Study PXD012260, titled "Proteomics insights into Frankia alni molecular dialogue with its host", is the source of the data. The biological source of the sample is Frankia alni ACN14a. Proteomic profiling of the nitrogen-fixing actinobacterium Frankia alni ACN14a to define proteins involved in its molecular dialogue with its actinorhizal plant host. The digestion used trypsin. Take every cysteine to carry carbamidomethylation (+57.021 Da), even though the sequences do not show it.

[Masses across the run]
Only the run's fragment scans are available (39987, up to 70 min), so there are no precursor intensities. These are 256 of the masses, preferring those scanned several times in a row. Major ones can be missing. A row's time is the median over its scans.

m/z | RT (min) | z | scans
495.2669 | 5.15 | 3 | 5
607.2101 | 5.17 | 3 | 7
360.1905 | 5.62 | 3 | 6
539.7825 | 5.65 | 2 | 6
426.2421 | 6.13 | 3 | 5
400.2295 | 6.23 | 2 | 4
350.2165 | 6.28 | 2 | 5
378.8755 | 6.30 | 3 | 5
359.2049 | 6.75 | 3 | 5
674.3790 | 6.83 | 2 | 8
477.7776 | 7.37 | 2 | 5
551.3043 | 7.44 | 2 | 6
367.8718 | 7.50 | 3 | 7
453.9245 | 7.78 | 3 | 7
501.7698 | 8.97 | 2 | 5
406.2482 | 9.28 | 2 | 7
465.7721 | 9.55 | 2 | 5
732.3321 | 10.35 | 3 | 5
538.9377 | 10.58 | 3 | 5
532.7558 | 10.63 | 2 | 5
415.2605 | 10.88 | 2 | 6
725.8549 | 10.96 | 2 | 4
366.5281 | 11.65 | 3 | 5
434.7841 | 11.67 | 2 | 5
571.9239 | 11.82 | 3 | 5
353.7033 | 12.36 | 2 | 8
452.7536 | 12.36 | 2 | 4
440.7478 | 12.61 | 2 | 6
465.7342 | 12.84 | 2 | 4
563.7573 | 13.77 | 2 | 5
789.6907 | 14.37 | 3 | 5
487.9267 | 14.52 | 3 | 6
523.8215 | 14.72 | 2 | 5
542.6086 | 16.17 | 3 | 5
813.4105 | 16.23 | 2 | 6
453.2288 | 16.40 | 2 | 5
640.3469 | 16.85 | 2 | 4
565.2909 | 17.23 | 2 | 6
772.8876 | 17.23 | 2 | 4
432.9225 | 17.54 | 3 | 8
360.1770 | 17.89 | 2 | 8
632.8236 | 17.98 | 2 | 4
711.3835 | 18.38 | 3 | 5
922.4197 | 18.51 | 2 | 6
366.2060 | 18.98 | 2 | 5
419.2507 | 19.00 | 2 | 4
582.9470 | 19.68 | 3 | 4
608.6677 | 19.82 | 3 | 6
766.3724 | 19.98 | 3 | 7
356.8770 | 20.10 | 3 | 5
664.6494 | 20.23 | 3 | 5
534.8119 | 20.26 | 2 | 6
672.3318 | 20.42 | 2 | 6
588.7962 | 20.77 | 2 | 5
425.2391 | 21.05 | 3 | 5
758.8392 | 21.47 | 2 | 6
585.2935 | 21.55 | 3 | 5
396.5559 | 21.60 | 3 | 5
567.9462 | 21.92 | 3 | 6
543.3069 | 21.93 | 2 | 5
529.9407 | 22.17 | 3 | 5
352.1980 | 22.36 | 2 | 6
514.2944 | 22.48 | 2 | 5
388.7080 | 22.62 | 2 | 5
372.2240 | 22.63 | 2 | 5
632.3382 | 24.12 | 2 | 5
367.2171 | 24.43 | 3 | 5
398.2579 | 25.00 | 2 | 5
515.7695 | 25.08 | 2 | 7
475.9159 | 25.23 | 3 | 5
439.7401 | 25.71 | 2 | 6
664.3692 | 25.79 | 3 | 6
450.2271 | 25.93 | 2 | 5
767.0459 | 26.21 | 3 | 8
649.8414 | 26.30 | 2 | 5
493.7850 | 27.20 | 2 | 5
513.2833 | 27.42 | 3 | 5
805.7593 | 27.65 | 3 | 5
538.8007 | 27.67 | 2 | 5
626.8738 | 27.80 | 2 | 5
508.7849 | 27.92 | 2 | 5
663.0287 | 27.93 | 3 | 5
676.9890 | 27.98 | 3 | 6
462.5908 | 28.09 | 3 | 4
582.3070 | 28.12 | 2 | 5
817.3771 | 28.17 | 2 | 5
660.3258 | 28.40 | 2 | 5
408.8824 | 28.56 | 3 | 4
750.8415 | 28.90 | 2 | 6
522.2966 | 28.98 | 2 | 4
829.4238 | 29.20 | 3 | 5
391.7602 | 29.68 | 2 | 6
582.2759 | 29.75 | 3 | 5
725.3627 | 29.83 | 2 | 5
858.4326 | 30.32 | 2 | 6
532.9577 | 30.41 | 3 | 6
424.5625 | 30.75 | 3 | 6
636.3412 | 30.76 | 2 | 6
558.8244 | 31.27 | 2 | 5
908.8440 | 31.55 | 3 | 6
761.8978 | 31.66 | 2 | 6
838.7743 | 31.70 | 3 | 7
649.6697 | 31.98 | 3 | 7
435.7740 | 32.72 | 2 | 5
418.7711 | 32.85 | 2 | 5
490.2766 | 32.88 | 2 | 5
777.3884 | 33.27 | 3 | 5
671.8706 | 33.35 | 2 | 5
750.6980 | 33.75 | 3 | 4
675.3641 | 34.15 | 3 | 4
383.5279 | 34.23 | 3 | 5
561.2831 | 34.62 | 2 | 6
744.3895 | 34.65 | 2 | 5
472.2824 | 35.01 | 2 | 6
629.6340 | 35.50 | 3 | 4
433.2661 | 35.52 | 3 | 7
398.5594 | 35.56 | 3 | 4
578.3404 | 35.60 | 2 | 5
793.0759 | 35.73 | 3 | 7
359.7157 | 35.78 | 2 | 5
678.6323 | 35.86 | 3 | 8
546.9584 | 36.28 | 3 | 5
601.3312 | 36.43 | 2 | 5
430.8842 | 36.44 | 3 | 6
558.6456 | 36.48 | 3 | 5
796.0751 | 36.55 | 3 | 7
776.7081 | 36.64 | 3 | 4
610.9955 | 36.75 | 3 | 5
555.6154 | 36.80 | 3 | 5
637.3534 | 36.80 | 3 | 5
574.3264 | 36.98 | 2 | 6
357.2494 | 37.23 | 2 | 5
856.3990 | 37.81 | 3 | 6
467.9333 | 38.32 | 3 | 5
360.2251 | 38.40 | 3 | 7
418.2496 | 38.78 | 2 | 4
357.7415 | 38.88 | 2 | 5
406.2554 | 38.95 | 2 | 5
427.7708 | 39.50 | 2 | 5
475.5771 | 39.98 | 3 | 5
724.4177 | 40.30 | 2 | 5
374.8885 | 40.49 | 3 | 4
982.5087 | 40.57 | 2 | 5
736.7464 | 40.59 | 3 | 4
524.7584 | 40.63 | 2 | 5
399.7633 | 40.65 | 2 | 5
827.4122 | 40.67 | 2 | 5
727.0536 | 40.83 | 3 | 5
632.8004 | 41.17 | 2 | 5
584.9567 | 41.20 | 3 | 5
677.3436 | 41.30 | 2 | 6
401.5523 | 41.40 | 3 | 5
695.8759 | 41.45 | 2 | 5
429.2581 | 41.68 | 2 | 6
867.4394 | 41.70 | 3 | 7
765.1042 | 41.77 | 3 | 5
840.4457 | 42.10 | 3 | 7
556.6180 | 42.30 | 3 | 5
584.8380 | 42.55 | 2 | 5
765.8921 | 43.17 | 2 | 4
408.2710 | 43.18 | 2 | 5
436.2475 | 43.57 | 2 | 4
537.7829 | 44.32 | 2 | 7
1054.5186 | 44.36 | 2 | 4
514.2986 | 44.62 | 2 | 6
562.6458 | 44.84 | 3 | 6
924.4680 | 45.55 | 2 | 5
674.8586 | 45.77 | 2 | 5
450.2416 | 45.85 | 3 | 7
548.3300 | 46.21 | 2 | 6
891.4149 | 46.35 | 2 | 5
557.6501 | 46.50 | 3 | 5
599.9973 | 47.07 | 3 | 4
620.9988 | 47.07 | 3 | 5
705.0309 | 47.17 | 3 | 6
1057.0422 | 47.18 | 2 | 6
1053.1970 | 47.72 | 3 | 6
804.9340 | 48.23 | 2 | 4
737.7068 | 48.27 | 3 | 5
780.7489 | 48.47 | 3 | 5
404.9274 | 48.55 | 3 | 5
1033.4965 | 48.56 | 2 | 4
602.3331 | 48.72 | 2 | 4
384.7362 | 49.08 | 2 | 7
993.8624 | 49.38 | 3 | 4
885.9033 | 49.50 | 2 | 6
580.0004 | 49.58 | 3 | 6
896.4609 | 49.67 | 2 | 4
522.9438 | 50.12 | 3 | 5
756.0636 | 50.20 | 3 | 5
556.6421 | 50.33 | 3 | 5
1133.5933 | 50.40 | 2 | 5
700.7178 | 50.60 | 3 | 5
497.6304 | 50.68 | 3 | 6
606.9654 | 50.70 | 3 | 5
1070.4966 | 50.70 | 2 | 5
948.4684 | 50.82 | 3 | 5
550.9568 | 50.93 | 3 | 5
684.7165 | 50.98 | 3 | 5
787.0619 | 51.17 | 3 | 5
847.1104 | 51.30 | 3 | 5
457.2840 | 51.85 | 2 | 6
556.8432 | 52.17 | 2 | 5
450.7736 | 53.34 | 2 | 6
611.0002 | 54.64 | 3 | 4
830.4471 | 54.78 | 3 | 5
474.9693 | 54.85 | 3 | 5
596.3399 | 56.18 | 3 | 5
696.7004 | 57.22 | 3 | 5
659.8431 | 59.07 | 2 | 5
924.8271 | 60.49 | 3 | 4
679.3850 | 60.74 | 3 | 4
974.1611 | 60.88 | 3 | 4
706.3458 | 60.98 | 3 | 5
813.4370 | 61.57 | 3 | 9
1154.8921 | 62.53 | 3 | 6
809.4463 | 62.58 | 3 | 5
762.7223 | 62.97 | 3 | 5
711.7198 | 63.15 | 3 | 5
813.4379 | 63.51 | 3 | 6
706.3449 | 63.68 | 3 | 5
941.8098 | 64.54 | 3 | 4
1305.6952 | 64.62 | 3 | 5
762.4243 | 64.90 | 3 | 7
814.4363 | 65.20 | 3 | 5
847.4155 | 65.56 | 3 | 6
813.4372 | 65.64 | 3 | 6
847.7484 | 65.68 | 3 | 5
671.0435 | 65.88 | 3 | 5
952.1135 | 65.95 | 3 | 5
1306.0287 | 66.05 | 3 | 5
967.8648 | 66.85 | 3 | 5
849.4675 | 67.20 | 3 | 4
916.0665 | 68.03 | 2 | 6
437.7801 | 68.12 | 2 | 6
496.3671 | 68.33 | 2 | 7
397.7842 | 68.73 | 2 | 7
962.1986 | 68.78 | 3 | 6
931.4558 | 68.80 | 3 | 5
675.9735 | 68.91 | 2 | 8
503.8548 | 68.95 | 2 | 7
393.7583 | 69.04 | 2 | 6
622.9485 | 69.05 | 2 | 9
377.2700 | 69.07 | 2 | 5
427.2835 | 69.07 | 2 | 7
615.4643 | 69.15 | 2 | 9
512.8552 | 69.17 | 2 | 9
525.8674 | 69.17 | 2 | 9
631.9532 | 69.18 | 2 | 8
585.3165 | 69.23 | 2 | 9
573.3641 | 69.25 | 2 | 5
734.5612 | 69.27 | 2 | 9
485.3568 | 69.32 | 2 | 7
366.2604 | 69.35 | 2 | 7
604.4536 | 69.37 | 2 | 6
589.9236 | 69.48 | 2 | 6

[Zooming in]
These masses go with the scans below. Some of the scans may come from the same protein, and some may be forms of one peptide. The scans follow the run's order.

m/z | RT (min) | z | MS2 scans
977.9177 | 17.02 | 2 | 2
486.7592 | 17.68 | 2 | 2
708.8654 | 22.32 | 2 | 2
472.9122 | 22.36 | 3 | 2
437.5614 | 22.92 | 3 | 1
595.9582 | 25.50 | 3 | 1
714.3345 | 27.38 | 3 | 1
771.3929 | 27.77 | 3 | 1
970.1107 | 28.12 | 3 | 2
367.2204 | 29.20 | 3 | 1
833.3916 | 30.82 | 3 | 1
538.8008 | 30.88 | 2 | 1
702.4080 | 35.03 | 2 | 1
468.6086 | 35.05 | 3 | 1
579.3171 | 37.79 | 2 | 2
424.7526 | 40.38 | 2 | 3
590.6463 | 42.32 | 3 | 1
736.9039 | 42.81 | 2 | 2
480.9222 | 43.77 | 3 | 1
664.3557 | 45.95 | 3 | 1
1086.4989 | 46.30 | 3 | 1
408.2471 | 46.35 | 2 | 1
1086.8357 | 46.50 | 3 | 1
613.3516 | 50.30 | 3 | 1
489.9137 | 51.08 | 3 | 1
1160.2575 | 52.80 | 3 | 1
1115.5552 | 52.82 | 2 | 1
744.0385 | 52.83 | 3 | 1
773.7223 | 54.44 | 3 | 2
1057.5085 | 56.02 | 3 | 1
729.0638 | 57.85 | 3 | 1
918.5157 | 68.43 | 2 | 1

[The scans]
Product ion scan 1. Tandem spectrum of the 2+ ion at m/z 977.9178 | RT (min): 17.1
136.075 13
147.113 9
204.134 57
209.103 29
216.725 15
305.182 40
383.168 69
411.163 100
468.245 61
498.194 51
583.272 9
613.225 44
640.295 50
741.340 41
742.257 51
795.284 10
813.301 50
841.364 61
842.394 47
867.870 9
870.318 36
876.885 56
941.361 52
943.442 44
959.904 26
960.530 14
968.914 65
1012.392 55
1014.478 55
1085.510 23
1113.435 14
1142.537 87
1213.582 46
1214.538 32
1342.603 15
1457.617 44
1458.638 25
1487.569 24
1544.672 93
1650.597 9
Suggested sequence: SDAHSDEAGAATTTGDYTGK
Confidence: 0.99
From: Zn-dependent hydrolase (FRAAL4596, Q0RGZ7)
Peak annotations: 147.113 -> y1; 204.134 -> y2; 305.182 -> y3; 468.245 -> y4; 583.272 -> y5; 640.295 -> y6; 741.340 -> y7; 842.394 -> y8; 943.442 -> y9; 1014.478 -> y10; 1085.510 -> y11; 1142.537 -> y12; 1213.582 -> y13; 1342.603 -> y14; 1457.617 -> y15; 1544.672 -> y16; 841.364 -> y17 2+; 876.885 -> y18 2+; 411.163 -> b4; 498.194 -> b5; 613.225 -> b6; 742.257 -> b7; 813.301 -> b8; 870.318 -> b9; 941.361 -> b10; 1012.392 -> b11; 1113.435 -> b12; 1487.569 -> b16; 867.870 -> y18-H2O 2+; 795.284 -> b8-H2O; 383.168 -> a4; 968.914 -> parent-H2O 2+; 209.103 -> int(AH); 136.075 -> Imm-Y

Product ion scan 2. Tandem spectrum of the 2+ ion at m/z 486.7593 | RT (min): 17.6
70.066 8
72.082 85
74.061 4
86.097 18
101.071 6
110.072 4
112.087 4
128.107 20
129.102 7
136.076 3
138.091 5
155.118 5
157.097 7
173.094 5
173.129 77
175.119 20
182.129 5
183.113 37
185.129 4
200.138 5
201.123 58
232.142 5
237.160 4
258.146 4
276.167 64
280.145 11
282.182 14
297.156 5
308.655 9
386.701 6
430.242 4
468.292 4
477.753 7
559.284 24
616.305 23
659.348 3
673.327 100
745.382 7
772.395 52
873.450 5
Suggested sequence: VTVGGPADTR
Confidence: 0.99
From: Zn-dependent hydrolase (FRAAL4596, Q0RGZ7)
Peak annotations: 175.119 -> y1; 276.167 -> y2; 559.284 -> y5; 280.145 -> y5 2+; 616.305 -> y6; 308.655 -> y6 2+; 673.327 -> y7; 772.395 -> y8; 386.701 -> y8 2+; 873.450 -> y9; 201.123 -> b2; 183.113 -> b2-H2O; 282.182 -> b3-H2O; 173.129 -> a2; 477.753 -> parent-H2O 2+; 129.102 -> int(VG-CO); 157.097 -> int(VG); 258.146 -> int(TVG); 70.066 -> Imm-P; 72.082 -> Imm-V; 74.061 -> Imm-T; 112.087 -> Imm-R-NH3

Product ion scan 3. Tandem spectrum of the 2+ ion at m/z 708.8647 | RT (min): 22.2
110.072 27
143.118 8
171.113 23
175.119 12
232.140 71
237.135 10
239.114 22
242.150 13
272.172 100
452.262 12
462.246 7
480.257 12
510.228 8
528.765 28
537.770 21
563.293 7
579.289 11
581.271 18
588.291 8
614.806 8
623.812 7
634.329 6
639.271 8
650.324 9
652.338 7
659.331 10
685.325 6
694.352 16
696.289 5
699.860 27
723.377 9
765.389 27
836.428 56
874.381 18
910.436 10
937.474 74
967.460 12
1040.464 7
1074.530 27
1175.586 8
Suggested sequence: VAATHTAALAYDGR
Confidence: 0.99
From: Lsr2 protein (FRAAL2476, Q0RMX1)
Peak annotations: 175.119 -> y1; 232.140 -> y2; 510.228 -> y4; 581.271 -> y5; 694.352 -> y6; 765.389 -> y7; 836.428 -> y8; 937.474 -> y9; 1074.530 -> y10; 537.770 -> y10 2+; 1175.586 -> y11; 588.291 -> y11 2+; 623.812 -> y12 2+; 659.331 -> y13 2+; 171.113 -> b2; 242.150 -> b3; 480.257 -> b5; 652.338 -> b7; 723.377 -> b8; 528.765 -> y10-H2O 2+; 579.289 -> y11-H2O 2+; 614.806 -> y12-H2O 2+; 650.324 -> y13-H2O 2+; 462.246 -> b5-H2O; 563.293 -> b6-H2O; 634.329 -> b7-H2O; 143.118 -> a2; 452.262 -> a5; 699.860 -> parent-H2O 2+; 239.114 -> int(TH); 110.072 -> Imm-H

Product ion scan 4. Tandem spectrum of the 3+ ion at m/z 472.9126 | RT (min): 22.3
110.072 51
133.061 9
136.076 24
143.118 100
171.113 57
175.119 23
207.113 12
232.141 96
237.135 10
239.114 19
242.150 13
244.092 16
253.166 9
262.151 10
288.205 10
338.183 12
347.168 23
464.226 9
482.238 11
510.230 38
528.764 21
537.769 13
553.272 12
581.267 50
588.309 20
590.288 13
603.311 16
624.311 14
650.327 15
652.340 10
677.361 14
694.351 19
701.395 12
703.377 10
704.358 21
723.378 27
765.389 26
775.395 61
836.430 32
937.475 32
Same neutral mass as scan 3, at another charge and at about the same time. Recurring here: that scan's y2, y4, y5, y6, y7, y8, y9 and y10 2+.
Suggested sequence: VAATHTAALAYDGR
Confidence: 0.99
From: Lsr2 protein (FRAAL2476, Q0RMX1)
Peak annotations: 175.119 -> y1; 232.141 -> y2; 347.168 -> y3; 510.230 -> y4; 581.267 -> y5; 694.351 -> y6; 765.389 -> y7; 836.430 -> y8; 937.475 -> y9; 537.769 -> y10 2+; 171.113 -> b2; 242.150 -> b3; 652.340 -> b7; 723.378 -> b8; 528.764 -> y10-H2O 2+; 650.327 -> y13-H2O 2+; 143.118 -> a2; 239.114 -> int(TH); 110.072 -> Imm-H; 136.076 -> Imm-Y

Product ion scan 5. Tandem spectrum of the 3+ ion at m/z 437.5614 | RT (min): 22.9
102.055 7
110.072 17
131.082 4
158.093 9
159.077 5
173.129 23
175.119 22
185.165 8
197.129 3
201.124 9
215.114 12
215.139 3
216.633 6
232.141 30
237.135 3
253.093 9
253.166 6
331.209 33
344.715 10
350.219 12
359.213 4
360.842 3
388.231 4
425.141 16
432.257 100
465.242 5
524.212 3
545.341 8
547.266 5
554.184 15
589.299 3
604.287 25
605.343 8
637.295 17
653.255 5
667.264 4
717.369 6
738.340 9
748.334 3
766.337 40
Suggested sequence: IVHDGDEITVGR
Confidence: 0.99
From: Zn-dependent hydrolase (FRAAL4596, Q0RGZ7)
Peak annotations: 175.119 -> y1; 232.141 -> y2; 331.209 -> y3; 432.257 -> y4; 216.633 -> y4 2+; 545.341 -> y5; 350.219 -> b3; 465.242 -> b4; 637.295 -> b6; 766.337 -> b7; 158.093 -> y1-NH3; 215.114 -> y2-NH3; 185.165 -> a2; 738.340 -> a7; 173.129 -> int(TV-CO); 197.129 -> int(IT-H2O); 201.124 -> int(TV); 215.139 -> int(IT); 237.135 -> int(VH); 253.093 -> int(HD); 425.141 -> int(HDGD); 102.055 -> Imm-E; 110.072 -> Imm-H

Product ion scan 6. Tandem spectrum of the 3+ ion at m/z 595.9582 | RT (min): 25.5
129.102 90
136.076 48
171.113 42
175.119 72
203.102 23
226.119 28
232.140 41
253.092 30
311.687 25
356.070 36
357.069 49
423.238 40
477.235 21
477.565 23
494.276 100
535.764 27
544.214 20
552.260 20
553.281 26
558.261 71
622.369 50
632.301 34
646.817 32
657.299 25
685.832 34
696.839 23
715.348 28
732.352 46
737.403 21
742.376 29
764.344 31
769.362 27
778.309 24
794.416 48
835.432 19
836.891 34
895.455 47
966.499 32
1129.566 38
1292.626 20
Suggested sequence: LGADHYYATGDKATFR
Confidence: 0.99
From: alcohol dehydrogenase (NADP(+)) (adhA, Q0RJ18)
Peak annotations: 175.119 -> y1; 423.238 -> y3; 494.276 -> y4; 622.369 -> y5; 311.687 -> y5 2+; 794.416 -> y7; 895.455 -> y8; 966.499 -> y9; 1129.566 -> y10; 1292.626 -> y11; 646.817 -> y11 2+; 715.348 -> y12 2+; 836.891 -> y15 2+; 558.261 -> y15 3+; 171.113 -> b2; 657.299 -> b6; 764.344 -> y13-NH3 2+; 253.092 -> int(DH); 136.076 -> Imm-Y

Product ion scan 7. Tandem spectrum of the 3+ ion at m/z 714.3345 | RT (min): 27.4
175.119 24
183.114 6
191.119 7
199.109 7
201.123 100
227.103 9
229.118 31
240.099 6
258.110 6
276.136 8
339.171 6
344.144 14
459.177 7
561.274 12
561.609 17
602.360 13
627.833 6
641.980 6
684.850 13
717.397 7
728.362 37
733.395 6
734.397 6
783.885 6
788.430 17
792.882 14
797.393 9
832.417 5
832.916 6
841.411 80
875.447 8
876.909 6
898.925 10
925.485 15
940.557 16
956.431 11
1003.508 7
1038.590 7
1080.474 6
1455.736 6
Suggested sequence: FAGICHSDIHQAKEEWGR
Confidence: 0.90
From: alcohol dehydrogenase (NADP(+)) (adhA, Q0RJ18)
Peak annotations: 175.119 -> y1; 875.447 -> y7; 1003.508 -> y8; 684.850 -> y11 2+; 728.362 -> y12 2+; 876.909 -> y14 2+; 276.136 -> b3; 191.119 -> a2
Likely co-fragmented peptide: DLDDPESGGSELHADKVAER, charge 3, m/z 714.00; its peaks: 459.177 -> b4; 717.397 -> y6; 788.430 -> y7; 1455.736 -> y14

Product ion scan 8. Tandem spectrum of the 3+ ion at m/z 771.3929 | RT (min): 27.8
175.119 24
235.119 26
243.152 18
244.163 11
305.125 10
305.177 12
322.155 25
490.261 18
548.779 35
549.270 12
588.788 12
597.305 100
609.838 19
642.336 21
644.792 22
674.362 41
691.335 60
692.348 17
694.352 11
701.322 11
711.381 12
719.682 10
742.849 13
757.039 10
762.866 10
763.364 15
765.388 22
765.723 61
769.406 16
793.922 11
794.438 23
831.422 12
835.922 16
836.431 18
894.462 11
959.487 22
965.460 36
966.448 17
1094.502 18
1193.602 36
Suggested sequence: AWLRDHADEHGLTVPERGPR
Confidence: 0.90
From: Lsr2 protein (FRAAL2476, Q0RMX1)
Peak annotations: 175.119 -> y1; 243.152 -> y4 2+; 609.838 -> y11 2+; 674.362 -> y12 2+; 835.922 -> y15 2+; 642.336 -> b5; 965.460 -> b8; 1094.502 -> b9; 644.792 -> b11 2+; 597.305 -> y5-NH3; 742.849 -> b13-H2O 2+; 765.388 -> parent-H2O 3+; 765.723 -> parent-NH3 3+; 836.431 -> y15 2+ isotope

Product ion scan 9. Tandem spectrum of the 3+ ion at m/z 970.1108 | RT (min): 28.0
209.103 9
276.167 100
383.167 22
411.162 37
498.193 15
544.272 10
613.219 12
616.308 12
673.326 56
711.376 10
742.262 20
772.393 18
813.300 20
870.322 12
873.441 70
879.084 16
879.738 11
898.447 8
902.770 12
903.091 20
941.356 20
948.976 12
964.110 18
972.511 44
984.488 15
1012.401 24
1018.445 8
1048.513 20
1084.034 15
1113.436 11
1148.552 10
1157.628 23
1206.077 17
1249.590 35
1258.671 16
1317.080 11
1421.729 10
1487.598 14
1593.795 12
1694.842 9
Relative to scan 1, this peptide measures about 953.49 Da heavier. Recurring here: that scan's b6, b7, b8, b9, b10, b11, b12 and b16. Shifted by that mass: that scan's y2 to 1157.628 (y12 here), y3 to 1258.671 (y13 here), y4 to 1421.729 (y14 here), y6 to 1593.795 (y16 here), y7 to 1694.842 (y17 here).
Suggested sequence: SDAHSDEAGAATTTGDYTGKVTVGGPADTR
Confidence: 0.99
From: Zn-dependent hydrolase (FRAAL4596, Q0RGZ7)
Peak annotations: 276.167 -> y2; 616.308 -> y6; 673.326 -> y7; 772.393 -> y8; 873.441 -> y9; 972.511 -> y10; 1157.628 -> y12; 1258.671 -> y13; 1421.729 -> y14; 711.376 -> y14 2+; 1593.795 -> y16; 1694.842 -> y17; 898.447 -> y18 2+; 948.976 -> y19 2+; 984.488 -> y20 2+; 1048.513 -> y22 2+; 1084.034 -> y23 2+; 1148.552 -> y24 2+; 1206.077 -> y25 2+; 1249.590 -> y26 2+; 879.084 -> y27 3+; 411.162 -> b4; 498.193 -> b5; 613.219 -> b6; 742.262 -> b7; 813.300 -> b8; 870.322 -> b9; 941.356 -> b10; 1012.401 -> b11; 1113.436 -> b12; 1487.598 -> b16; 1018.445 -> b21 2+; 1317.080 -> b28 2+; 383.167 -> a4; 964.110 -> parent-H2O 3+; 209.103 -> int(AH)

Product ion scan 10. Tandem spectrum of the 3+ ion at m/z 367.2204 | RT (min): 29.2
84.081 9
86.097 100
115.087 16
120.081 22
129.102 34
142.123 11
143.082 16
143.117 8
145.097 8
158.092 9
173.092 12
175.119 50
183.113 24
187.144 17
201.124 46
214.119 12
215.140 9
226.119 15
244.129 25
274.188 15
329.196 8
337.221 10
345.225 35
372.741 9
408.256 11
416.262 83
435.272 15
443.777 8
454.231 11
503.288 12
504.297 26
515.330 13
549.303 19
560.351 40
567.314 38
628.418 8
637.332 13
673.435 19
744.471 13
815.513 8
Suggested sequence: EVDKLVAAVR
Confidence: 0.99
From: Capsule synthesis protein CapA domain-containing protein (FRAAL0073, Q0RUI4)
Peak annotations: 175.119 -> y1; 274.188 -> y2; 345.225 -> y3; 416.262 -> y4; 515.330 -> y5; 628.418 -> y6; 158.092 -> y1-NH3; 454.231 -> b4-H2O; 567.314 -> b5-H2O; 201.124 -> a2; 115.087 -> int(AA-CO); 143.082 -> int(AA); 244.129 -> int(DK); 84.081 -> Imm-K-NH3; 86.097 -> Imm-L/I
Likely co-fragmented peptide: LTAAALGLSKR, charge 3, m/z 367.56; its peaks: 215.140 -> b2; 560.351 -> y5; 673.435 -> y6; 744.471 -> y7; 815.513 -> y8

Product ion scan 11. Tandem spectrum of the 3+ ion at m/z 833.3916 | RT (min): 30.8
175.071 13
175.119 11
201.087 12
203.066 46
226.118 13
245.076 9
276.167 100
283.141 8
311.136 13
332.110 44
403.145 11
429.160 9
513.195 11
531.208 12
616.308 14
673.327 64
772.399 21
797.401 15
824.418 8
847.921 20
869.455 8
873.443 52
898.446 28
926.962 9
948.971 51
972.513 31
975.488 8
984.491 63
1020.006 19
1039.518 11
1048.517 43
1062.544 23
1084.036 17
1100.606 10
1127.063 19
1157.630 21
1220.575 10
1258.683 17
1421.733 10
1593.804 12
Relative to scan 9, the neutral mass is about 410.16 Da lighter. The peaks in common include scan 9's y12, y13, y14, y18 2+, y19 2+, y20 2+, y22 2+ and y23 2+. Moved by the same mass: scan 9's b6 to 203.066 (b2 here), b7 to 332.110 (b3 here), b8 to 403.145 (b4 here), b10 to 531.208 (b6 here).
Suggested sequence: SDEAGAATTTGDYTGKVTVGGPADTR
Confidence: 0.99
From: Zn-dependent hydrolase (FRAAL4596, Q0RGZ7)
Peak annotations: 175.119 -> y1; 276.167 -> y2; 616.308 -> y6; 673.327 -> y7; 772.399 -> y8; 873.443 -> y9; 972.513 -> y10; 1100.606 -> y11; 1157.630 -> y12; 1258.683 -> y13; 1421.733 -> y14; 797.401 -> y16 2+; 847.921 -> y17 2+; 898.446 -> y18 2+; 948.971 -> y19 2+; 984.491 -> y20 2+; 1020.006 -> y21 2+; 1048.517 -> y22 2+; 1084.036 -> y23 2+; 203.066 -> b2; 332.110 -> b3; 403.145 -> b4; 531.208 -> b6; 975.488 -> y20-H2O 2+; 1039.518 -> y22-H2O 2+; 513.195 -> b6-H2O; 175.071 -> a2; 201.087 -> int(EA); 226.118 -> int(GPA); 245.076 -> int(DE); 283.141 -> int(GGPA)

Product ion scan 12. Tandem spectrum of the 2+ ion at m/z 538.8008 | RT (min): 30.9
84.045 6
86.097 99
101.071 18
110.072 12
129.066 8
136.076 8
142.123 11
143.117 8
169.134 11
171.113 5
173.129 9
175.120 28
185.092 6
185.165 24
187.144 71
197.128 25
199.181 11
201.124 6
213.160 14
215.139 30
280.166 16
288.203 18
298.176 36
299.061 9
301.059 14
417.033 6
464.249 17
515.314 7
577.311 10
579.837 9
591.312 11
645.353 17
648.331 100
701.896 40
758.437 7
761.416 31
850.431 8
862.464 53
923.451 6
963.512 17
Suggested sequence: ITTIGSSELR
Confidence: 0.99
From: Endopeptidase (FRAAL2215, Q0RNM2)
Peak annotations: 175.120 -> y1; 288.203 -> y2; 591.312 -> y5; 648.331 -> y6; 761.416 -> y7; 862.464 -> y8; 963.512 -> y9; 215.139 -> b2; 197.128 -> b2-H2O; 298.176 -> b3-H2O; 187.144 -> a2; 143.117 -> int(IG-CO); 171.113 -> int(IG); 84.045 -> Imm-E-H2O; 86.097 -> Imm-L/I

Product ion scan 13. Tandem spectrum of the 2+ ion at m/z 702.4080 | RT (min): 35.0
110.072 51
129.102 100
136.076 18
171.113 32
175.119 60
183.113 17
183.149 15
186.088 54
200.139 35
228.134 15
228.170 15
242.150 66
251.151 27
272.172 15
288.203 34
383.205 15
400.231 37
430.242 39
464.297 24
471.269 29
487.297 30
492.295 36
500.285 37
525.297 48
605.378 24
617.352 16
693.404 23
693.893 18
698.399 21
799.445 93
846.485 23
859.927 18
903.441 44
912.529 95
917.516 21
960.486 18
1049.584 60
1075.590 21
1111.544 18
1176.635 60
Suggested sequence: VAALHLTNIAPQR
Confidence: 0.99
From: Epoxide hydratase (FRAAL5461, Q0REL4)
Peak annotations: 175.119 -> y1; 400.231 -> y3; 471.269 -> y4; 698.399 -> y6; 799.445 -> y7; 912.529 -> y8; 1049.584 -> y9; 525.297 -> y9 2+; 617.352 -> y11 2+; 171.113 -> b2; 242.150 -> b3; 492.295 -> b5; 605.378 -> b6; 383.205 -> y3-NH3; 464.297 -> a5; 693.404 -> parent-H2O 2+; 693.893 -> parent-NH3 2+; 200.139 -> int(NI-CO); 228.134 -> int(NI); 251.151 -> int(LH); 110.072 -> Imm-H

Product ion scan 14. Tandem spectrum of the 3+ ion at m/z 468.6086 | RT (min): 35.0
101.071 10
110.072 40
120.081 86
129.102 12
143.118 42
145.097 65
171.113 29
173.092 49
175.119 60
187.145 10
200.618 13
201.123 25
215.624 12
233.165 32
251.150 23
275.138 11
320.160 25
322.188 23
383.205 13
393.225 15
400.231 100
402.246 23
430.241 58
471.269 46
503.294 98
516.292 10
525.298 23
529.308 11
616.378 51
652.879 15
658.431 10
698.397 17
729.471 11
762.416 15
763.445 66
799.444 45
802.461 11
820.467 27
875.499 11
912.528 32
Same neutral mass as scan 13, in a different charge state and at about the same time. Shared peaks include that scan's b2, y1, y3, y4, y6, y7, y8 and y9 2+.
Suggested sequence: VAALHLTNIAPQR
Confidence: 0.99
From: Epoxide hydratase (FRAAL5461, Q0REL4)
Peak annotations: 175.119 -> y1; 400.231 -> y3; 200.618 -> y3 2+; 471.269 -> y4; 698.397 -> y6; 799.444 -> y7; 912.528 -> y8; 525.298 -> y9 2+; 652.879 -> y12 2+; 171.113 -> b2; 820.467 -> b8; 383.205 -> y3-NH3; 516.292 -> y9-H2O 2+; 802.461 -> b8-H2O; 143.118 -> a2; 251.150 -> int(LH); 322.188 -> int(ALH); 393.225 -> int(AALH); 101.071 -> Imm-Q; 110.072 -> Imm-H
Likely co-fragmented peptide: TAFITGVAR, charge 2, m/z 468.27; its peaks: 173.092 -> b2; 320.160 -> b3; 402.246 -> y4; 503.294 -> y5; 616.378 -> y6; 763.445 -> y7

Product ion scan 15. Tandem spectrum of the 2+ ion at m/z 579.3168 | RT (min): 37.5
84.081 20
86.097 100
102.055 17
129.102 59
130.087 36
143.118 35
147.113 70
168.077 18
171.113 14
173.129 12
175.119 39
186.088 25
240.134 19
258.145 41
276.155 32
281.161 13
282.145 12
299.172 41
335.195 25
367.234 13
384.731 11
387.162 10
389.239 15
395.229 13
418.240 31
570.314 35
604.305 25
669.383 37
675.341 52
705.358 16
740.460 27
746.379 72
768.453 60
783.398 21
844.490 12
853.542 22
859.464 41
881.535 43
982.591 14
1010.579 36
Suggested sequence: QGLLAAADAATR
Confidence: 0.99
From: Endopeptidase (FRAAL2215, Q0RNM2)
Peak annotations: 175.119 -> y1; 418.240 -> y4; 604.305 -> y6; 675.341 -> y7; 746.379 -> y8; 859.464 -> y9; 186.088 -> b2; 299.172 -> b3; 168.077 -> b2-H2O; 281.161 -> b3-H2O; 282.145 -> b3-NH3; 395.229 -> b4-NH3; 570.314 -> parent-H2O 2+; 143.118 -> int(GL-CO); 171.113 -> int(GL); 86.097 -> Imm-L/I
Likely co-fragmented peptide: WRVVQVLEK, charge 2, m/z 578.85; its peaks: 147.113 -> y1; 276.155 -> y2; 389.239 -> y3; 669.383 -> b5; 768.453 -> b6; 881.535 -> b7; 1010.579 -> b8

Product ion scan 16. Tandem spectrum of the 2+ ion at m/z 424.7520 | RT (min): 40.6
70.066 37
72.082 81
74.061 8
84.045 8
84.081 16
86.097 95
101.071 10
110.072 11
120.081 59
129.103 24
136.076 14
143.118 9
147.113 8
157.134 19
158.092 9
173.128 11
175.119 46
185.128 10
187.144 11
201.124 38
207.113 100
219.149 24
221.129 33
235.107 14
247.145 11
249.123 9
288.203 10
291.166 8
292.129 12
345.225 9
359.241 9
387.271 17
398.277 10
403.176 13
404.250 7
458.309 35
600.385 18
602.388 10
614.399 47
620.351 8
Suggested sequence: SFGVVAIR
Confidence: 0.99
From: Endopeptidase (FRAAL2215, Q0RNM2)
Peak annotations: 175.119 -> y1; 288.203 -> y2; 359.241 -> y3; 458.309 -> y4; 614.399 -> y6; 235.107 -> b2; 292.129 -> b3; 158.092 -> y1-NH3; 207.113 -> a2; 157.134 -> int(AI-CO); 185.128 -> int(AI); 72.082 -> Imm-V; 86.097 -> Imm-L/I; 120.081 -> Imm-F

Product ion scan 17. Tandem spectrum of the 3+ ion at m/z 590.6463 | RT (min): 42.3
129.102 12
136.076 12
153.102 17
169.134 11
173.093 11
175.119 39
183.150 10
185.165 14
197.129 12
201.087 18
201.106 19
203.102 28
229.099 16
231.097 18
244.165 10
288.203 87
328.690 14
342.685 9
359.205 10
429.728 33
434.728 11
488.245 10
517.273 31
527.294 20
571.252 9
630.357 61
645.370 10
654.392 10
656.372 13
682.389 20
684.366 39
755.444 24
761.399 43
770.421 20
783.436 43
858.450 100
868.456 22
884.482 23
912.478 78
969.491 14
Suggested sequence: TETRPVVEPMLNDLR
Confidence: 0.99
From: DinB-like domain-containing protein (FRAAL4714, Q0RGN2)
Peak annotations: 175.119 -> y1; 288.203 -> y2; 517.273 -> y4; 630.357 -> y5; 761.399 -> y6; 858.450 -> y7; 429.728 -> y7 2+; 770.421 -> y13 2+; 231.097 -> b2; 488.245 -> b4; 684.366 -> b6; 342.685 -> b6 2+; 783.436 -> b7; 912.478 -> b8; 969.491 -> y8-H2O; 203.102 -> a2; 656.372 -> a6; 755.444 -> a7; 884.482 -> a8; 169.134 -> int(PV-CO); 197.129 -> int(PV); 201.106 -> int(PM-CO); 229.099 -> int(PM); 571.252 -> int(PMLND)

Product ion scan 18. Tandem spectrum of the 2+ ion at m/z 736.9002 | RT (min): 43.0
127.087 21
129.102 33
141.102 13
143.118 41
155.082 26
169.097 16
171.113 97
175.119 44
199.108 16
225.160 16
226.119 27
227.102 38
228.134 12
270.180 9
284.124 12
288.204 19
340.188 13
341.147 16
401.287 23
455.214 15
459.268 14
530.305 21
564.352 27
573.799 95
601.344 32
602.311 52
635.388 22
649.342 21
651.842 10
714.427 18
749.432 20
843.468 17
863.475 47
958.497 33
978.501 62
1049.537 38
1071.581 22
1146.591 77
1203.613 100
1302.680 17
Suggested sequence: VAVGPADNNAYLLR
Confidence: 0.99
From: Zn-dependent hydrolase (FRAAL4596, Q0RGZ7)
Peak annotations: 175.119 -> y1; 288.204 -> y2; 401.287 -> y3; 564.352 -> y4; 635.388 -> y5; 749.432 -> y6; 863.475 -> y7; 978.501 -> y8; 1049.537 -> y9; 1146.591 -> y10; 573.799 -> y10 2+; 1203.613 -> y11; 602.311 -> y11 2+; 1302.680 -> y12; 651.842 -> y12 2+; 171.113 -> b2; 270.180 -> b3; 143.118 -> a2; 127.087 -> int(GP-CO); 141.102 -> int(PA-CO); 155.082 -> int(GP); 169.097 -> int(PA); 226.119 -> int(GPA); 228.134 -> int(AVG); 284.124 -> int(PAD); 341.147 -> int(GPAD)

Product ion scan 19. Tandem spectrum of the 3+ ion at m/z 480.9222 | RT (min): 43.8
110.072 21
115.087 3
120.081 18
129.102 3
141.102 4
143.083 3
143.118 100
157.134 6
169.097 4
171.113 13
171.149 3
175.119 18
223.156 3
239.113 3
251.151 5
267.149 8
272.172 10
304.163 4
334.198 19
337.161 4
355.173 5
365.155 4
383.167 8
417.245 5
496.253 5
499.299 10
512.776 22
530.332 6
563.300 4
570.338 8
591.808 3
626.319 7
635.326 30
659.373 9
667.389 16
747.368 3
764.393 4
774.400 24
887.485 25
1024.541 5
Suggested sequence: GISGTHLDELLER at M+1
Confidence: 0.99
From: Epoxide hydratase (FRAAL5461, Q0REL4)
Peak annotations: 175.119 -> y1; 304.163 -> y2; 417.245 -> y3; 530.332 -> y4; 659.373 -> y5; 774.400 -> y6; 887.485 -> y7; 1024.541 -> y8; 512.776 -> y8 2+; 563.300 -> y9 2+; 591.808 -> y10 2+; 635.326 -> y11 2+; 171.113 -> b2; 626.319 -> y11-H2O 2+; 143.118 -> a2; 223.156 -> int(HL-CO); 239.113 -> int(TH); 251.151 -> int(HL); 383.167 -> int(SGTH); 110.072 -> Imm-H

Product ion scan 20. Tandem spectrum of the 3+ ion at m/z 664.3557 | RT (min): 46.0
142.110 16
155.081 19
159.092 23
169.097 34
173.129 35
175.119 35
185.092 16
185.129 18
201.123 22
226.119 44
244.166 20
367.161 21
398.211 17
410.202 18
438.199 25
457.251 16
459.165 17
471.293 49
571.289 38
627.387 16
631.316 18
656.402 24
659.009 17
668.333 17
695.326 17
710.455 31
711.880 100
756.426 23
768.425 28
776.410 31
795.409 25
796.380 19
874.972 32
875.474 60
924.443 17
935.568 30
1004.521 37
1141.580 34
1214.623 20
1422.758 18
Suggested sequence: ETGPALPAIHEVGCTAVLR
Confidence: 0.90
From: Endopeptidase (FRAAL2215, Q0RNM2)
Peak annotations: 175.119 -> y1; 776.410 -> y7; 875.474 -> y8; 1004.521 -> y9; 1141.580 -> y10; 571.289 -> y10 2+; 1422.758 -> y13; 711.880 -> y13 2+; 768.425 -> y14 2+; 367.161 -> b4-H2O; 438.199 -> b5-H2O; 226.119 -> int(GPA)

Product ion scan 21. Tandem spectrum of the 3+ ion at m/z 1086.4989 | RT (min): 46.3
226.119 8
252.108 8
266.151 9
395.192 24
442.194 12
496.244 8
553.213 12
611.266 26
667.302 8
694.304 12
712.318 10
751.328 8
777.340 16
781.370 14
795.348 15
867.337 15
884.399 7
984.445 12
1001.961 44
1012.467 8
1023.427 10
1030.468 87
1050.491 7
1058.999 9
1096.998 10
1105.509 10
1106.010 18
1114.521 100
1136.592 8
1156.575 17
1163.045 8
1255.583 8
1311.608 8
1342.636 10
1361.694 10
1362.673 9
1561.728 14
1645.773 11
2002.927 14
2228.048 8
Suggested sequence: GHGWDQADGVWRPVPAASDPQPPAETDTTAGA
Confidence: 0.90
From: Lsr2 protein (FRAAL2476, Q0RMX1)
Peak annotations: 1030.468 -> y11; 1255.583 -> y13; 252.108 -> b3; 553.213 -> b5; 867.337 -> b8; 1023.427 -> b10; 1561.728 -> b14; 781.370 -> b14 2+; 2002.927 -> b19; 1001.961 -> b19 2+; 1050.491 -> b20 2+; 2228.048 -> b21; 1114.521 -> b21 2+; 1163.045 -> b22 2+; 1311.608 -> b25 2+; 1012.467 -> y11-H2O; 1105.509 -> b21-H2O 2+; 1106.010 -> b21-NH3 2+; 226.119 -> int(PQ); 266.151 -> int(PPA); 395.192 -> int(PPAE); 442.194 -> int(PAASD); 496.244 -> int(PPAET); 611.266 -> int(PPAETD)

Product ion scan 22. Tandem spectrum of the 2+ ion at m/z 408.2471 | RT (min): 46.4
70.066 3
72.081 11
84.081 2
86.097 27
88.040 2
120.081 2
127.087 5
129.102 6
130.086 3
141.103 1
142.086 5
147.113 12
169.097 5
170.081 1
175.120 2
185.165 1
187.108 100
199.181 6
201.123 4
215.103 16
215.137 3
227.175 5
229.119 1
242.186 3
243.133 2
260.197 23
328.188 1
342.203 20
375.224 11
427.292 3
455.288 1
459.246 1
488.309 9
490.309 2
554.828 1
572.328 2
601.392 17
Suggested sequence: DVLIDIK
Confidence: 0.99
From: alcohol dehydrogenase (NADP(+)) (adhA, Q0RJ18)
Peak annotations: 147.113 -> y1; 260.197 -> y2; 375.224 -> y3; 488.309 -> y4; 601.392 -> y5; 215.103 -> b2; 328.188 -> b3; 129.102 -> y1-H2O; 130.086 -> y1-NH3; 242.186 -> y2-H2O; 88.040 -> a1; 187.108 -> a2; 199.181 -> int(LI-CO); 201.123 -> int(ID-CO); 227.175 -> int(LI); 229.119 -> int(ID); 342.203 -> int(LID); 455.288 -> int(LIDI); 72.081 -> Imm-V; 84.081 -> Imm-K-NH3; 86.097 -> Imm-L/I

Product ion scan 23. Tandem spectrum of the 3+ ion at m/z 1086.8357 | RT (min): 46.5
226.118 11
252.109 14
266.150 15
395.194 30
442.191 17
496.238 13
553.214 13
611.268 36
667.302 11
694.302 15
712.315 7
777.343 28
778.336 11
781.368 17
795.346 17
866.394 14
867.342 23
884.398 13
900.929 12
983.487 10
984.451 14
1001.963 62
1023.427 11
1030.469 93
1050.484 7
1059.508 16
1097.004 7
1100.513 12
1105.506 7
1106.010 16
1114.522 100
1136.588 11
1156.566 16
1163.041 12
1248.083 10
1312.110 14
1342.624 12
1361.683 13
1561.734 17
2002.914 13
Suggested sequence: GHGWDQADGVWRPVPAASDPQPPAETDTTAGA at M+1
Confidence: 0.90
From: Lsr2 protein (FRAAL2476, Q0RMX1)
Peak annotations: 1030.469 -> y11; 252.109 -> b3; 553.214 -> b5; 867.342 -> b8; 1023.427 -> b10; 1561.734 -> b14; 781.368 -> b14 2+; 900.929 -> b17 2+; 2002.914 -> b19; 1001.963 -> b19 2+; 1050.484 -> b20 2+; 1114.522 -> b21 2+; 1163.041 -> b22 2+; 1105.506 -> b21-H2O 2+; 1106.010 -> b21-NH3 2+; 226.118 -> int(PQ); 266.150 -> int(PPA); 395.194 -> int(PPAE); 442.191 -> int(PAASD); 496.238 -> int(PPAET); 611.268 -> int(PPAETD)

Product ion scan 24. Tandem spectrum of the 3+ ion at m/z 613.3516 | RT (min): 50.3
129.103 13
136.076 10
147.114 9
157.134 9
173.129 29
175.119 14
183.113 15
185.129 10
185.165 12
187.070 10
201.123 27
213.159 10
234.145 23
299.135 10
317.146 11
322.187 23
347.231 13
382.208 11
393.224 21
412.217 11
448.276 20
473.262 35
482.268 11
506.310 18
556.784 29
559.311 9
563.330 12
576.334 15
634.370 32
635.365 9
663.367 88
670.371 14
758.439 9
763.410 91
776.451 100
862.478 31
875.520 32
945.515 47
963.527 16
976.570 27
Suggested sequence: IAHALGAEVTVLSQTLSK
Confidence: 0.99
From: alcohol dehydrogenase (NADP(+)) (adhA, Q0RJ18)
Peak annotations: 147.114 -> y1; 234.145 -> y2; 347.231 -> y3; 448.276 -> y4; 576.334 -> y5; 663.367 -> y6; 776.451 -> y7; 875.520 -> y8; 976.570 -> y9; 185.129 -> b2; 322.187 -> b3; 393.224 -> b4; 506.310 -> b5; 563.330 -> b6; 634.370 -> b7; 763.410 -> b8; 382.208 -> b8 2+; 862.478 -> b9; 963.527 -> b10; 482.268 -> b10 2+; 129.103 -> y1-H2O; 559.311 -> y5-NH3; 758.439 -> y7-H2O; 945.515 -> b10-H2O; 473.262 -> b10-H2O 2+; 157.134 -> a2; 173.129 -> int(VT-CO); 183.113 -> int(VT-H2O); 185.165 -> int(VL-CO); 201.123 -> int(VT); 213.159 -> int(VL); 299.135 -> int(SQT-H2O); 317.146 -> int(SQT)

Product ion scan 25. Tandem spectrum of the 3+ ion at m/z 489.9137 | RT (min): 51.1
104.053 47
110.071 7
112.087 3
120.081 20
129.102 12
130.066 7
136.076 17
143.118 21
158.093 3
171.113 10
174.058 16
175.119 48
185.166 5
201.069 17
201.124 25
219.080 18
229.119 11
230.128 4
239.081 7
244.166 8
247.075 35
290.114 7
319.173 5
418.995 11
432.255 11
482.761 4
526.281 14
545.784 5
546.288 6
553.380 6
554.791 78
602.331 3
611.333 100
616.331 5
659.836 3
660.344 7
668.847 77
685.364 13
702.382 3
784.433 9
Suggested sequence: MDLGSYVEELRR
Confidence: 0.99
From: Uncharacterized protein (FRAAL3216, Q0RKU5)
Peak annotations: 175.119 -> y1; 482.761 -> y7 2+; 526.281 -> y8 2+; 554.791 -> y9 2+; 611.333 -> y10 2+; 668.847 -> y11 2+; 247.075 -> b2; 158.093 -> y1-NH3; 685.364 -> y5-NH3; 784.433 -> y6-NH3; 545.784 -> y9-H2O 2+; 602.331 -> y10-H2O 2+; 659.836 -> y11-H2O 2+; 219.080 -> a2; 143.118 -> int(LG-CO); 171.113 -> int(LG); 201.124 -> int(DL-CO); 229.119 -> int(DL); 104.053 -> Imm-M; 112.087 -> Imm-R-NH3; 136.076 -> Imm-Y; 546.288 -> y9-H2O 2+ isotope

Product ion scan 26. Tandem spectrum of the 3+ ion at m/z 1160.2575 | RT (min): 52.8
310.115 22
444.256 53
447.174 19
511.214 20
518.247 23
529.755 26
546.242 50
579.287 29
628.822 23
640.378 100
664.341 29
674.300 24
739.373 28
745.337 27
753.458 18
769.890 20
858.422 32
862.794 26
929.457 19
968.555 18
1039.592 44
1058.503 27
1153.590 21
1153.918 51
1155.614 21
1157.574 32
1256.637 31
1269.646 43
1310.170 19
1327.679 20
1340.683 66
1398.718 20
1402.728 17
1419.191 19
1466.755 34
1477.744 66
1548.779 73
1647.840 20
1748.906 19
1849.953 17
Suggested sequence: HGDHVQALAEVVAATGATTVAHADDASQIPVPTAR at M+2
Confidence: 0.99
From: Zn-dependent hydrolase (FRAAL4596, Q0RGZ7)
Peak annotations: 444.256 -> y4; 640.378 -> y6; 753.458 -> y7; 968.555 -> y9; 1039.592 -> y10; 1269.646 -> y12; 1340.683 -> y13; 1477.744 -> y14; 739.373 -> y14 2+; 1548.779 -> y15; 1647.840 -> y16; 1748.906 -> y17; 1849.953 -> y18; 1310.170 -> y27 2+; 310.115 -> b3; 447.174 -> b4; 546.242 -> b5; 674.300 -> b6; 745.337 -> b7; 858.422 -> b8; 929.457 -> b9; 1058.503 -> b10; 529.755 -> b10 2+; 1157.574 -> b11; 579.287 -> b11 2+; 1256.637 -> b12; 628.822 -> b12 2+; 1327.679 -> b13; 664.341 -> b13 2+; 1398.718 -> b14; 1419.191 -> b29 2+; 769.890 -> b16-H2O 2+; 518.247 -> a5; 1153.590 -> parent-H2O 3+; 1153.918 -> parent-NH3 3+

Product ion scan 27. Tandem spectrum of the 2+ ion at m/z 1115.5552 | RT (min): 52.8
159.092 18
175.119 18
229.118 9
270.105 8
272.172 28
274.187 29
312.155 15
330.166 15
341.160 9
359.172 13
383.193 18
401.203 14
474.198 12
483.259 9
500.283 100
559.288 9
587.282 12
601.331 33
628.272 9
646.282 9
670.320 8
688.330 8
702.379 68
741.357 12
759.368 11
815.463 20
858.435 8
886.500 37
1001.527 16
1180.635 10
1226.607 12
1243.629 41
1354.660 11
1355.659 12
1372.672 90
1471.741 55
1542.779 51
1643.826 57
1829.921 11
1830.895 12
Suggested sequence: IDTAWTAVEQNDAITTPEVR
Confidence: 0.99
From: Lsr2 protein (FRAAL2476, Q0RMX1)
Peak annotations: 175.119 -> y1; 274.187 -> y2; 500.283 -> y4; 601.331 -> y5; 702.379 -> y6; 815.463 -> y7; 886.500 -> y8; 1001.527 -> y9; 1243.629 -> y11; 1372.672 -> y12; 1471.741 -> y13; 1542.779 -> y14; 1643.826 -> y15; 229.118 -> b2; 330.166 -> b3; 401.203 -> b4; 587.282 -> b5; 688.330 -> b6; 759.368 -> b7; 858.435 -> b8; 483.259 -> y4-NH3; 1226.607 -> y11-NH3; 1354.660 -> y12-H2O; 312.155 -> b3-H2O; 383.193 -> b4-H2O; 670.320 -> b6-H2O; 741.357 -> b7-H2O; 559.288 -> a5; 341.160 -> int(TAW-H2O); 359.172 -> int(TAW); 474.198 -> int(DTAW); 159.092 -> Imm-W; 1355.659 -> y12-H2O isotope

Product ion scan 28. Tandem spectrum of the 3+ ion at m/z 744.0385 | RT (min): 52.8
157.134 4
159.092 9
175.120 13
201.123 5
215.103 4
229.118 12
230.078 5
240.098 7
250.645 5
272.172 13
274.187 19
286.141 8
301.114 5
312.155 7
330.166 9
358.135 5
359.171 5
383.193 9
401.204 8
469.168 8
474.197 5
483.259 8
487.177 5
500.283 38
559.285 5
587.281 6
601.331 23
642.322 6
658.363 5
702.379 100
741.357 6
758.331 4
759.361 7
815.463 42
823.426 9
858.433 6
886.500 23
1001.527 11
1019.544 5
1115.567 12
The same neutral mass as scan 27, at another charge and at about the same time. The peaks in common include that scan's y1, y2, y4, y5, y6, y7, y8 and y9.
Suggested sequence: IDTAWTAVEQNDAITTPEVR
Confidence: 0.99
From: Lsr2 protein (FRAAL2476, Q0RMX1)
Peak annotations: 175.120 -> y1; 274.187 -> y2; 500.283 -> y4; 250.645 -> y4 2+; 601.331 -> y5; 702.379 -> y6; 815.463 -> y7; 886.500 -> y8; 1001.527 -> y9; 1115.567 -> y10; 229.118 -> b2; 330.166 -> b3; 401.204 -> b4; 587.281 -> b5; 759.361 -> b7; 858.433 -> b8; 483.259 -> y4-NH3; 312.155 -> b3-H2O; 383.193 -> b4-H2O; 741.357 -> b7-H2O; 201.123 -> a2; 559.285 -> a5; 230.078 -> int(ND); 301.114 -> int(NDA); 358.135 -> int(QND); 359.171 -> int(TAW); 474.197 -> int(DTAW); 487.177 -> int(EQND); 159.092 -> Imm-W

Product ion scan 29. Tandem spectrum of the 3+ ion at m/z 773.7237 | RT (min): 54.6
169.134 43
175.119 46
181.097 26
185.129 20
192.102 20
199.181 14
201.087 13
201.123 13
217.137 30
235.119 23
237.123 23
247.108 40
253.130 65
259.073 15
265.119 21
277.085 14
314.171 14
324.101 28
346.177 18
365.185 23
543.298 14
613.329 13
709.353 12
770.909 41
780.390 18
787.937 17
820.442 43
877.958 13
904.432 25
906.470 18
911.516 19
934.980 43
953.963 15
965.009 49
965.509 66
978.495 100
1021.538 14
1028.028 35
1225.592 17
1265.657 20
Suggested sequence: YTVSGGDVGGTVAEILAADRPDR
Confidence: 0.60
Also possible: YTVSGGDVGGTVAELLAADRPDR [0.25]
The I/L forms fit the peaks equally well.
From: Epoxide hydratase (FRAAL5461, Q0REL4)
Peak annotations for the leading candidate: 175.119 -> y1; 543.298 -> y4; 365.185 -> y6 2+; 770.909 -> y15 2+; 820.442 -> y16 2+; 877.958 -> y17 2+; 906.470 -> y18 2+; 934.980 -> y19 2+; 978.495 -> y20 2+; 1028.028 -> y21 2+; 265.119 -> b2; 247.108 -> b2-H2O; 346.177 -> b3-H2O; 237.123 -> a2; 185.129 -> int(LA); 201.087 -> int(AE); 201.123 -> int(TV); 314.171 -> int(AEI)

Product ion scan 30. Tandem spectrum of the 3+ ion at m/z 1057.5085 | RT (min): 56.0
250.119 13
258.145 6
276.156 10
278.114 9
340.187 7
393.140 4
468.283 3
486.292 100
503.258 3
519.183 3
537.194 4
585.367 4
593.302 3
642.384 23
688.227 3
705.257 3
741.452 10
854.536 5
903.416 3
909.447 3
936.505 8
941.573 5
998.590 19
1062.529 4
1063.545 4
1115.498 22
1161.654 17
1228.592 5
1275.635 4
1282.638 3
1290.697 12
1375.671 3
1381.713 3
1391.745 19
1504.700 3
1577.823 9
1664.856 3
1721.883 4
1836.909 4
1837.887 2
Suggested sequence: IGTVDQHSAPYLVGEVEFLPDEVGDAEGAR
Confidence: 0.90
From: Endopeptidase (FRAAL2215, Q0RNM2)
Peak annotations: 503.258 -> y5; 903.416 -> y9; 1115.498 -> y11; 1228.592 -> y12; 1375.671 -> y13; 1504.700 -> y14; 909.447 -> b9; 1282.638 -> b12; 1381.713 -> b13
Likely co-fragmented peptide: NYDGSWTEYGSLVGVPIEK, charge 2, m/z 1057.51; its peaks: 276.156 -> y2; 278.114 -> b2; 393.140 -> b3; 486.292 -> y4; 537.194 -> b5; 642.384 -> y6; 741.452 -> y7; 854.536 -> y8; 941.573 -> y9; 998.590 -> y10; 1161.654 -> y11; 1290.697 -> y12; 1391.745 -> y13; 1577.823 -> y14; 1664.856 -> y15; 1721.883 -> y16; 1836.909 -> y17

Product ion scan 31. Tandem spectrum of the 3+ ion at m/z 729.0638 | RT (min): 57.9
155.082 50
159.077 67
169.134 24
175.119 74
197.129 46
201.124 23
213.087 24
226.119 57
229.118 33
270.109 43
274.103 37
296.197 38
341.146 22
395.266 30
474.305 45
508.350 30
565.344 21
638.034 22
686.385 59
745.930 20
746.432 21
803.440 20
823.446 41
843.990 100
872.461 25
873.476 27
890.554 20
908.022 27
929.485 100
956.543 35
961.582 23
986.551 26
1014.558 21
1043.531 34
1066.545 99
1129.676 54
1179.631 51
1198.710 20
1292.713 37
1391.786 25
Suggested sequence: SADPGAPVVVLLHGWPDSVLR
Confidence: 0.99
From: Epoxide hydratase (FRAAL5461, Q0REL4)
Peak annotations: 175.119 -> y1; 474.305 -> y4; 686.385 -> y6; 872.461 -> y7; 929.485 -> y8; 1066.545 -> y9; 1179.631 -> y10; 1292.713 -> y11; 1391.786 -> y12; 745.930 -> y13 2+; 843.990 -> y15 2+; 908.022 -> y17 2+; 956.543 -> y18 2+; 638.034 -> y18 3+; 159.077 -> b2; 274.103 -> b3; 155.082 -> int(PG); 169.134 -> int(PV-CO); 197.129 -> int(PV); 213.087 -> int(DP); 226.119 -> int(PGA); 270.109 -> int(DPG); 296.197 -> int(PVV); 341.146 -> int(ADPG); 395.266 -> int(PVVV); 508.350 -> int(PVVVL); 746.432 -> y13 2+ isotope

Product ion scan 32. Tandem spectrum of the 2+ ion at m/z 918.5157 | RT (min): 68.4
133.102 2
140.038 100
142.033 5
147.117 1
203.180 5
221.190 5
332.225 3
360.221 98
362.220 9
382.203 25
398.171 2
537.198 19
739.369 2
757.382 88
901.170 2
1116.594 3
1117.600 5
Suggested sequence: unknown

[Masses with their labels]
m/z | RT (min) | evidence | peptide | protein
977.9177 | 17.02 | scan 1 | SDAHSDEAGAATTTGDYTGK | Zn-dependent hydrolase (Q0RGZ7)
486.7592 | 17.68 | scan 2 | VTVGGPADTR | Zn-dependent hydrolase (Q0RGZ7)
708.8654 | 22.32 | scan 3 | VAATHTAALAYDGR | Lsr2 protein (Q0RMX1)
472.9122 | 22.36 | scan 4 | VAATHTAALAYDGR | Lsr2 protein (Q0RMX1)
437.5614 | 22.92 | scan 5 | IVHDGDEITVGR | Zn-dependent hydrolase (Q0RGZ7)
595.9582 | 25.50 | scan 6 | LGADHYYATGDKATFR | adhA
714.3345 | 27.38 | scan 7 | FAGICHSDIHQAKEEWGR | adhA
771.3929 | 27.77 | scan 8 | AWLRDHADEHGLTVPERGPR | Lsr2 protein (Q0RMX1)
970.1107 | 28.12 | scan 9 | SDAHSDEAGAATTTGDYTGKVTVGGPADTR | Zn-dependent hydrolase (Q0RGZ7)
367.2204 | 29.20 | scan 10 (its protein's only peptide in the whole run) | EVDKLVAAVR | Capsule synthesis protein CapA domain-containing protein (Q0RUI4) (rests on one peptide)
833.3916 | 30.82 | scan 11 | SDEAGAATTTGDYTGKVTVGGPADTR | Zn-dependent hydrolase (Q0RGZ7)
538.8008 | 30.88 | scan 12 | ITTIGSSELR | Endopeptidase (Q0RNM2)
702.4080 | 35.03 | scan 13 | VAALHLTNIAPQR | Epoxide hydratase (Q0REL4)
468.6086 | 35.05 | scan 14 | VAALHLTNIAPQR | Epoxide hydratase (Q0REL4)
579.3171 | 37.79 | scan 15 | QGLLAAADAATR | Endopeptidase (Q0RNM2)
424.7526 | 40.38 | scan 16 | SFGVVAIR | Endopeptidase (Q0RNM2)
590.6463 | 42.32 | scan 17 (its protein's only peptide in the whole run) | TETRPVVEPMLNDLR | DinB-like domain-containing protein (Q0RGN2) (rests on one peptide)
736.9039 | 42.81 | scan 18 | VAVGPADNNAYLLR | Zn-dependent hydrolase (Q0RGZ7)
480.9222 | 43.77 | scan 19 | GISGTHLDELLER at M+1 | Epoxide hydratase (Q0REL4)
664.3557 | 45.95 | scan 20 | ETGPALPAIHEVGCTAVLR | Endopeptidase (Q0RNM2)
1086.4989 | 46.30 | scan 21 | GHGWDQADGVWRPVPAASDPQPPAETDTTAGA | Lsr2 protein (Q0RMX1)
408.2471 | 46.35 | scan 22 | DVLIDIK | adhA
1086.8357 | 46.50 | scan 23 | GHGWDQADGVWRPVPAASDPQPPAETDTTAGA at M+1 | Lsr2 protein (Q0RMX1)
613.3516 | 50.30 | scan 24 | IAHALGAEVTVLSQTLSK | adhA
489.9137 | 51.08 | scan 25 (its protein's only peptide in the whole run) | MDLGSYVEELRR | Uncharacterized protein (Q0RKU5) (rests on one peptide)
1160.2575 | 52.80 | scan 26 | HGDHVQALAEVVAATGATTVAHADDASQIPVPTAR at M+2 | Zn-dependent hydrolase (Q0RGZ7)
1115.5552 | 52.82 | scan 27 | IDTAWTAVEQNDAITTPEVR | Lsr2 protein (Q0RMX1)
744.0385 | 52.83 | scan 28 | IDTAWTAVEQNDAITTPEVR | Lsr2 protein (Q0RMX1)
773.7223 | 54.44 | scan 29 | YTVSGGDVGGTVAEILAADRPDR (I or L uncertain) | Epoxide hydratase (Q0REL4)
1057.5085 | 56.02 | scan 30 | IGTVDQHSAPYLVGEVEFLPDEVGDAEGAR | Endopeptidase (Q0RNM2)
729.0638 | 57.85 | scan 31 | SADPGAPVVVLLHGWPDSVLR | Epoxide hydratase (Q0REL4)
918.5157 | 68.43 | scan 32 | not assigned | -

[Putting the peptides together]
- Scans 1, 2, 5, 9, 11, 18 and 26: 7 peptides of Zn-dependent hydrolase (FRAAL4596, Q0RGZ7). These scans cover residues 2-31, 41-54 and 91-137 of its 233 residues.
- Scans 3, 4, 8, 21, 23, 27 and 28: 4 peptides of Lsr2 protein (FRAAL2476, Q0RMX1). These scans cover residues 14-27, 63-82, 109-128 and 140-171 of its 171 residues.
- Scans 6, 7, 22 and 24: 4 peptides of alcohol dehydrogenase (NADP(+)) (adhA, Q0RJ18). These scans cover residues 30-54, 193-210 and 217-232 of its 349 residues.
- Scans 12, 15, 16, 20 and 30: 5 peptides of Endopeptidase (FRAAL2215, Q0RNM2). These scans cover residues 46-53, 57-75, 97-126, 179-190 and 208-217 of its 224 residues.
- Scans 13, 14, 19, 29 and 31: 4 peptides of Epoxide hydratase (FRAAL5461, Q0REL4). These scans cover residues 26-38, 74-94 and 147-182 of its 346 residues.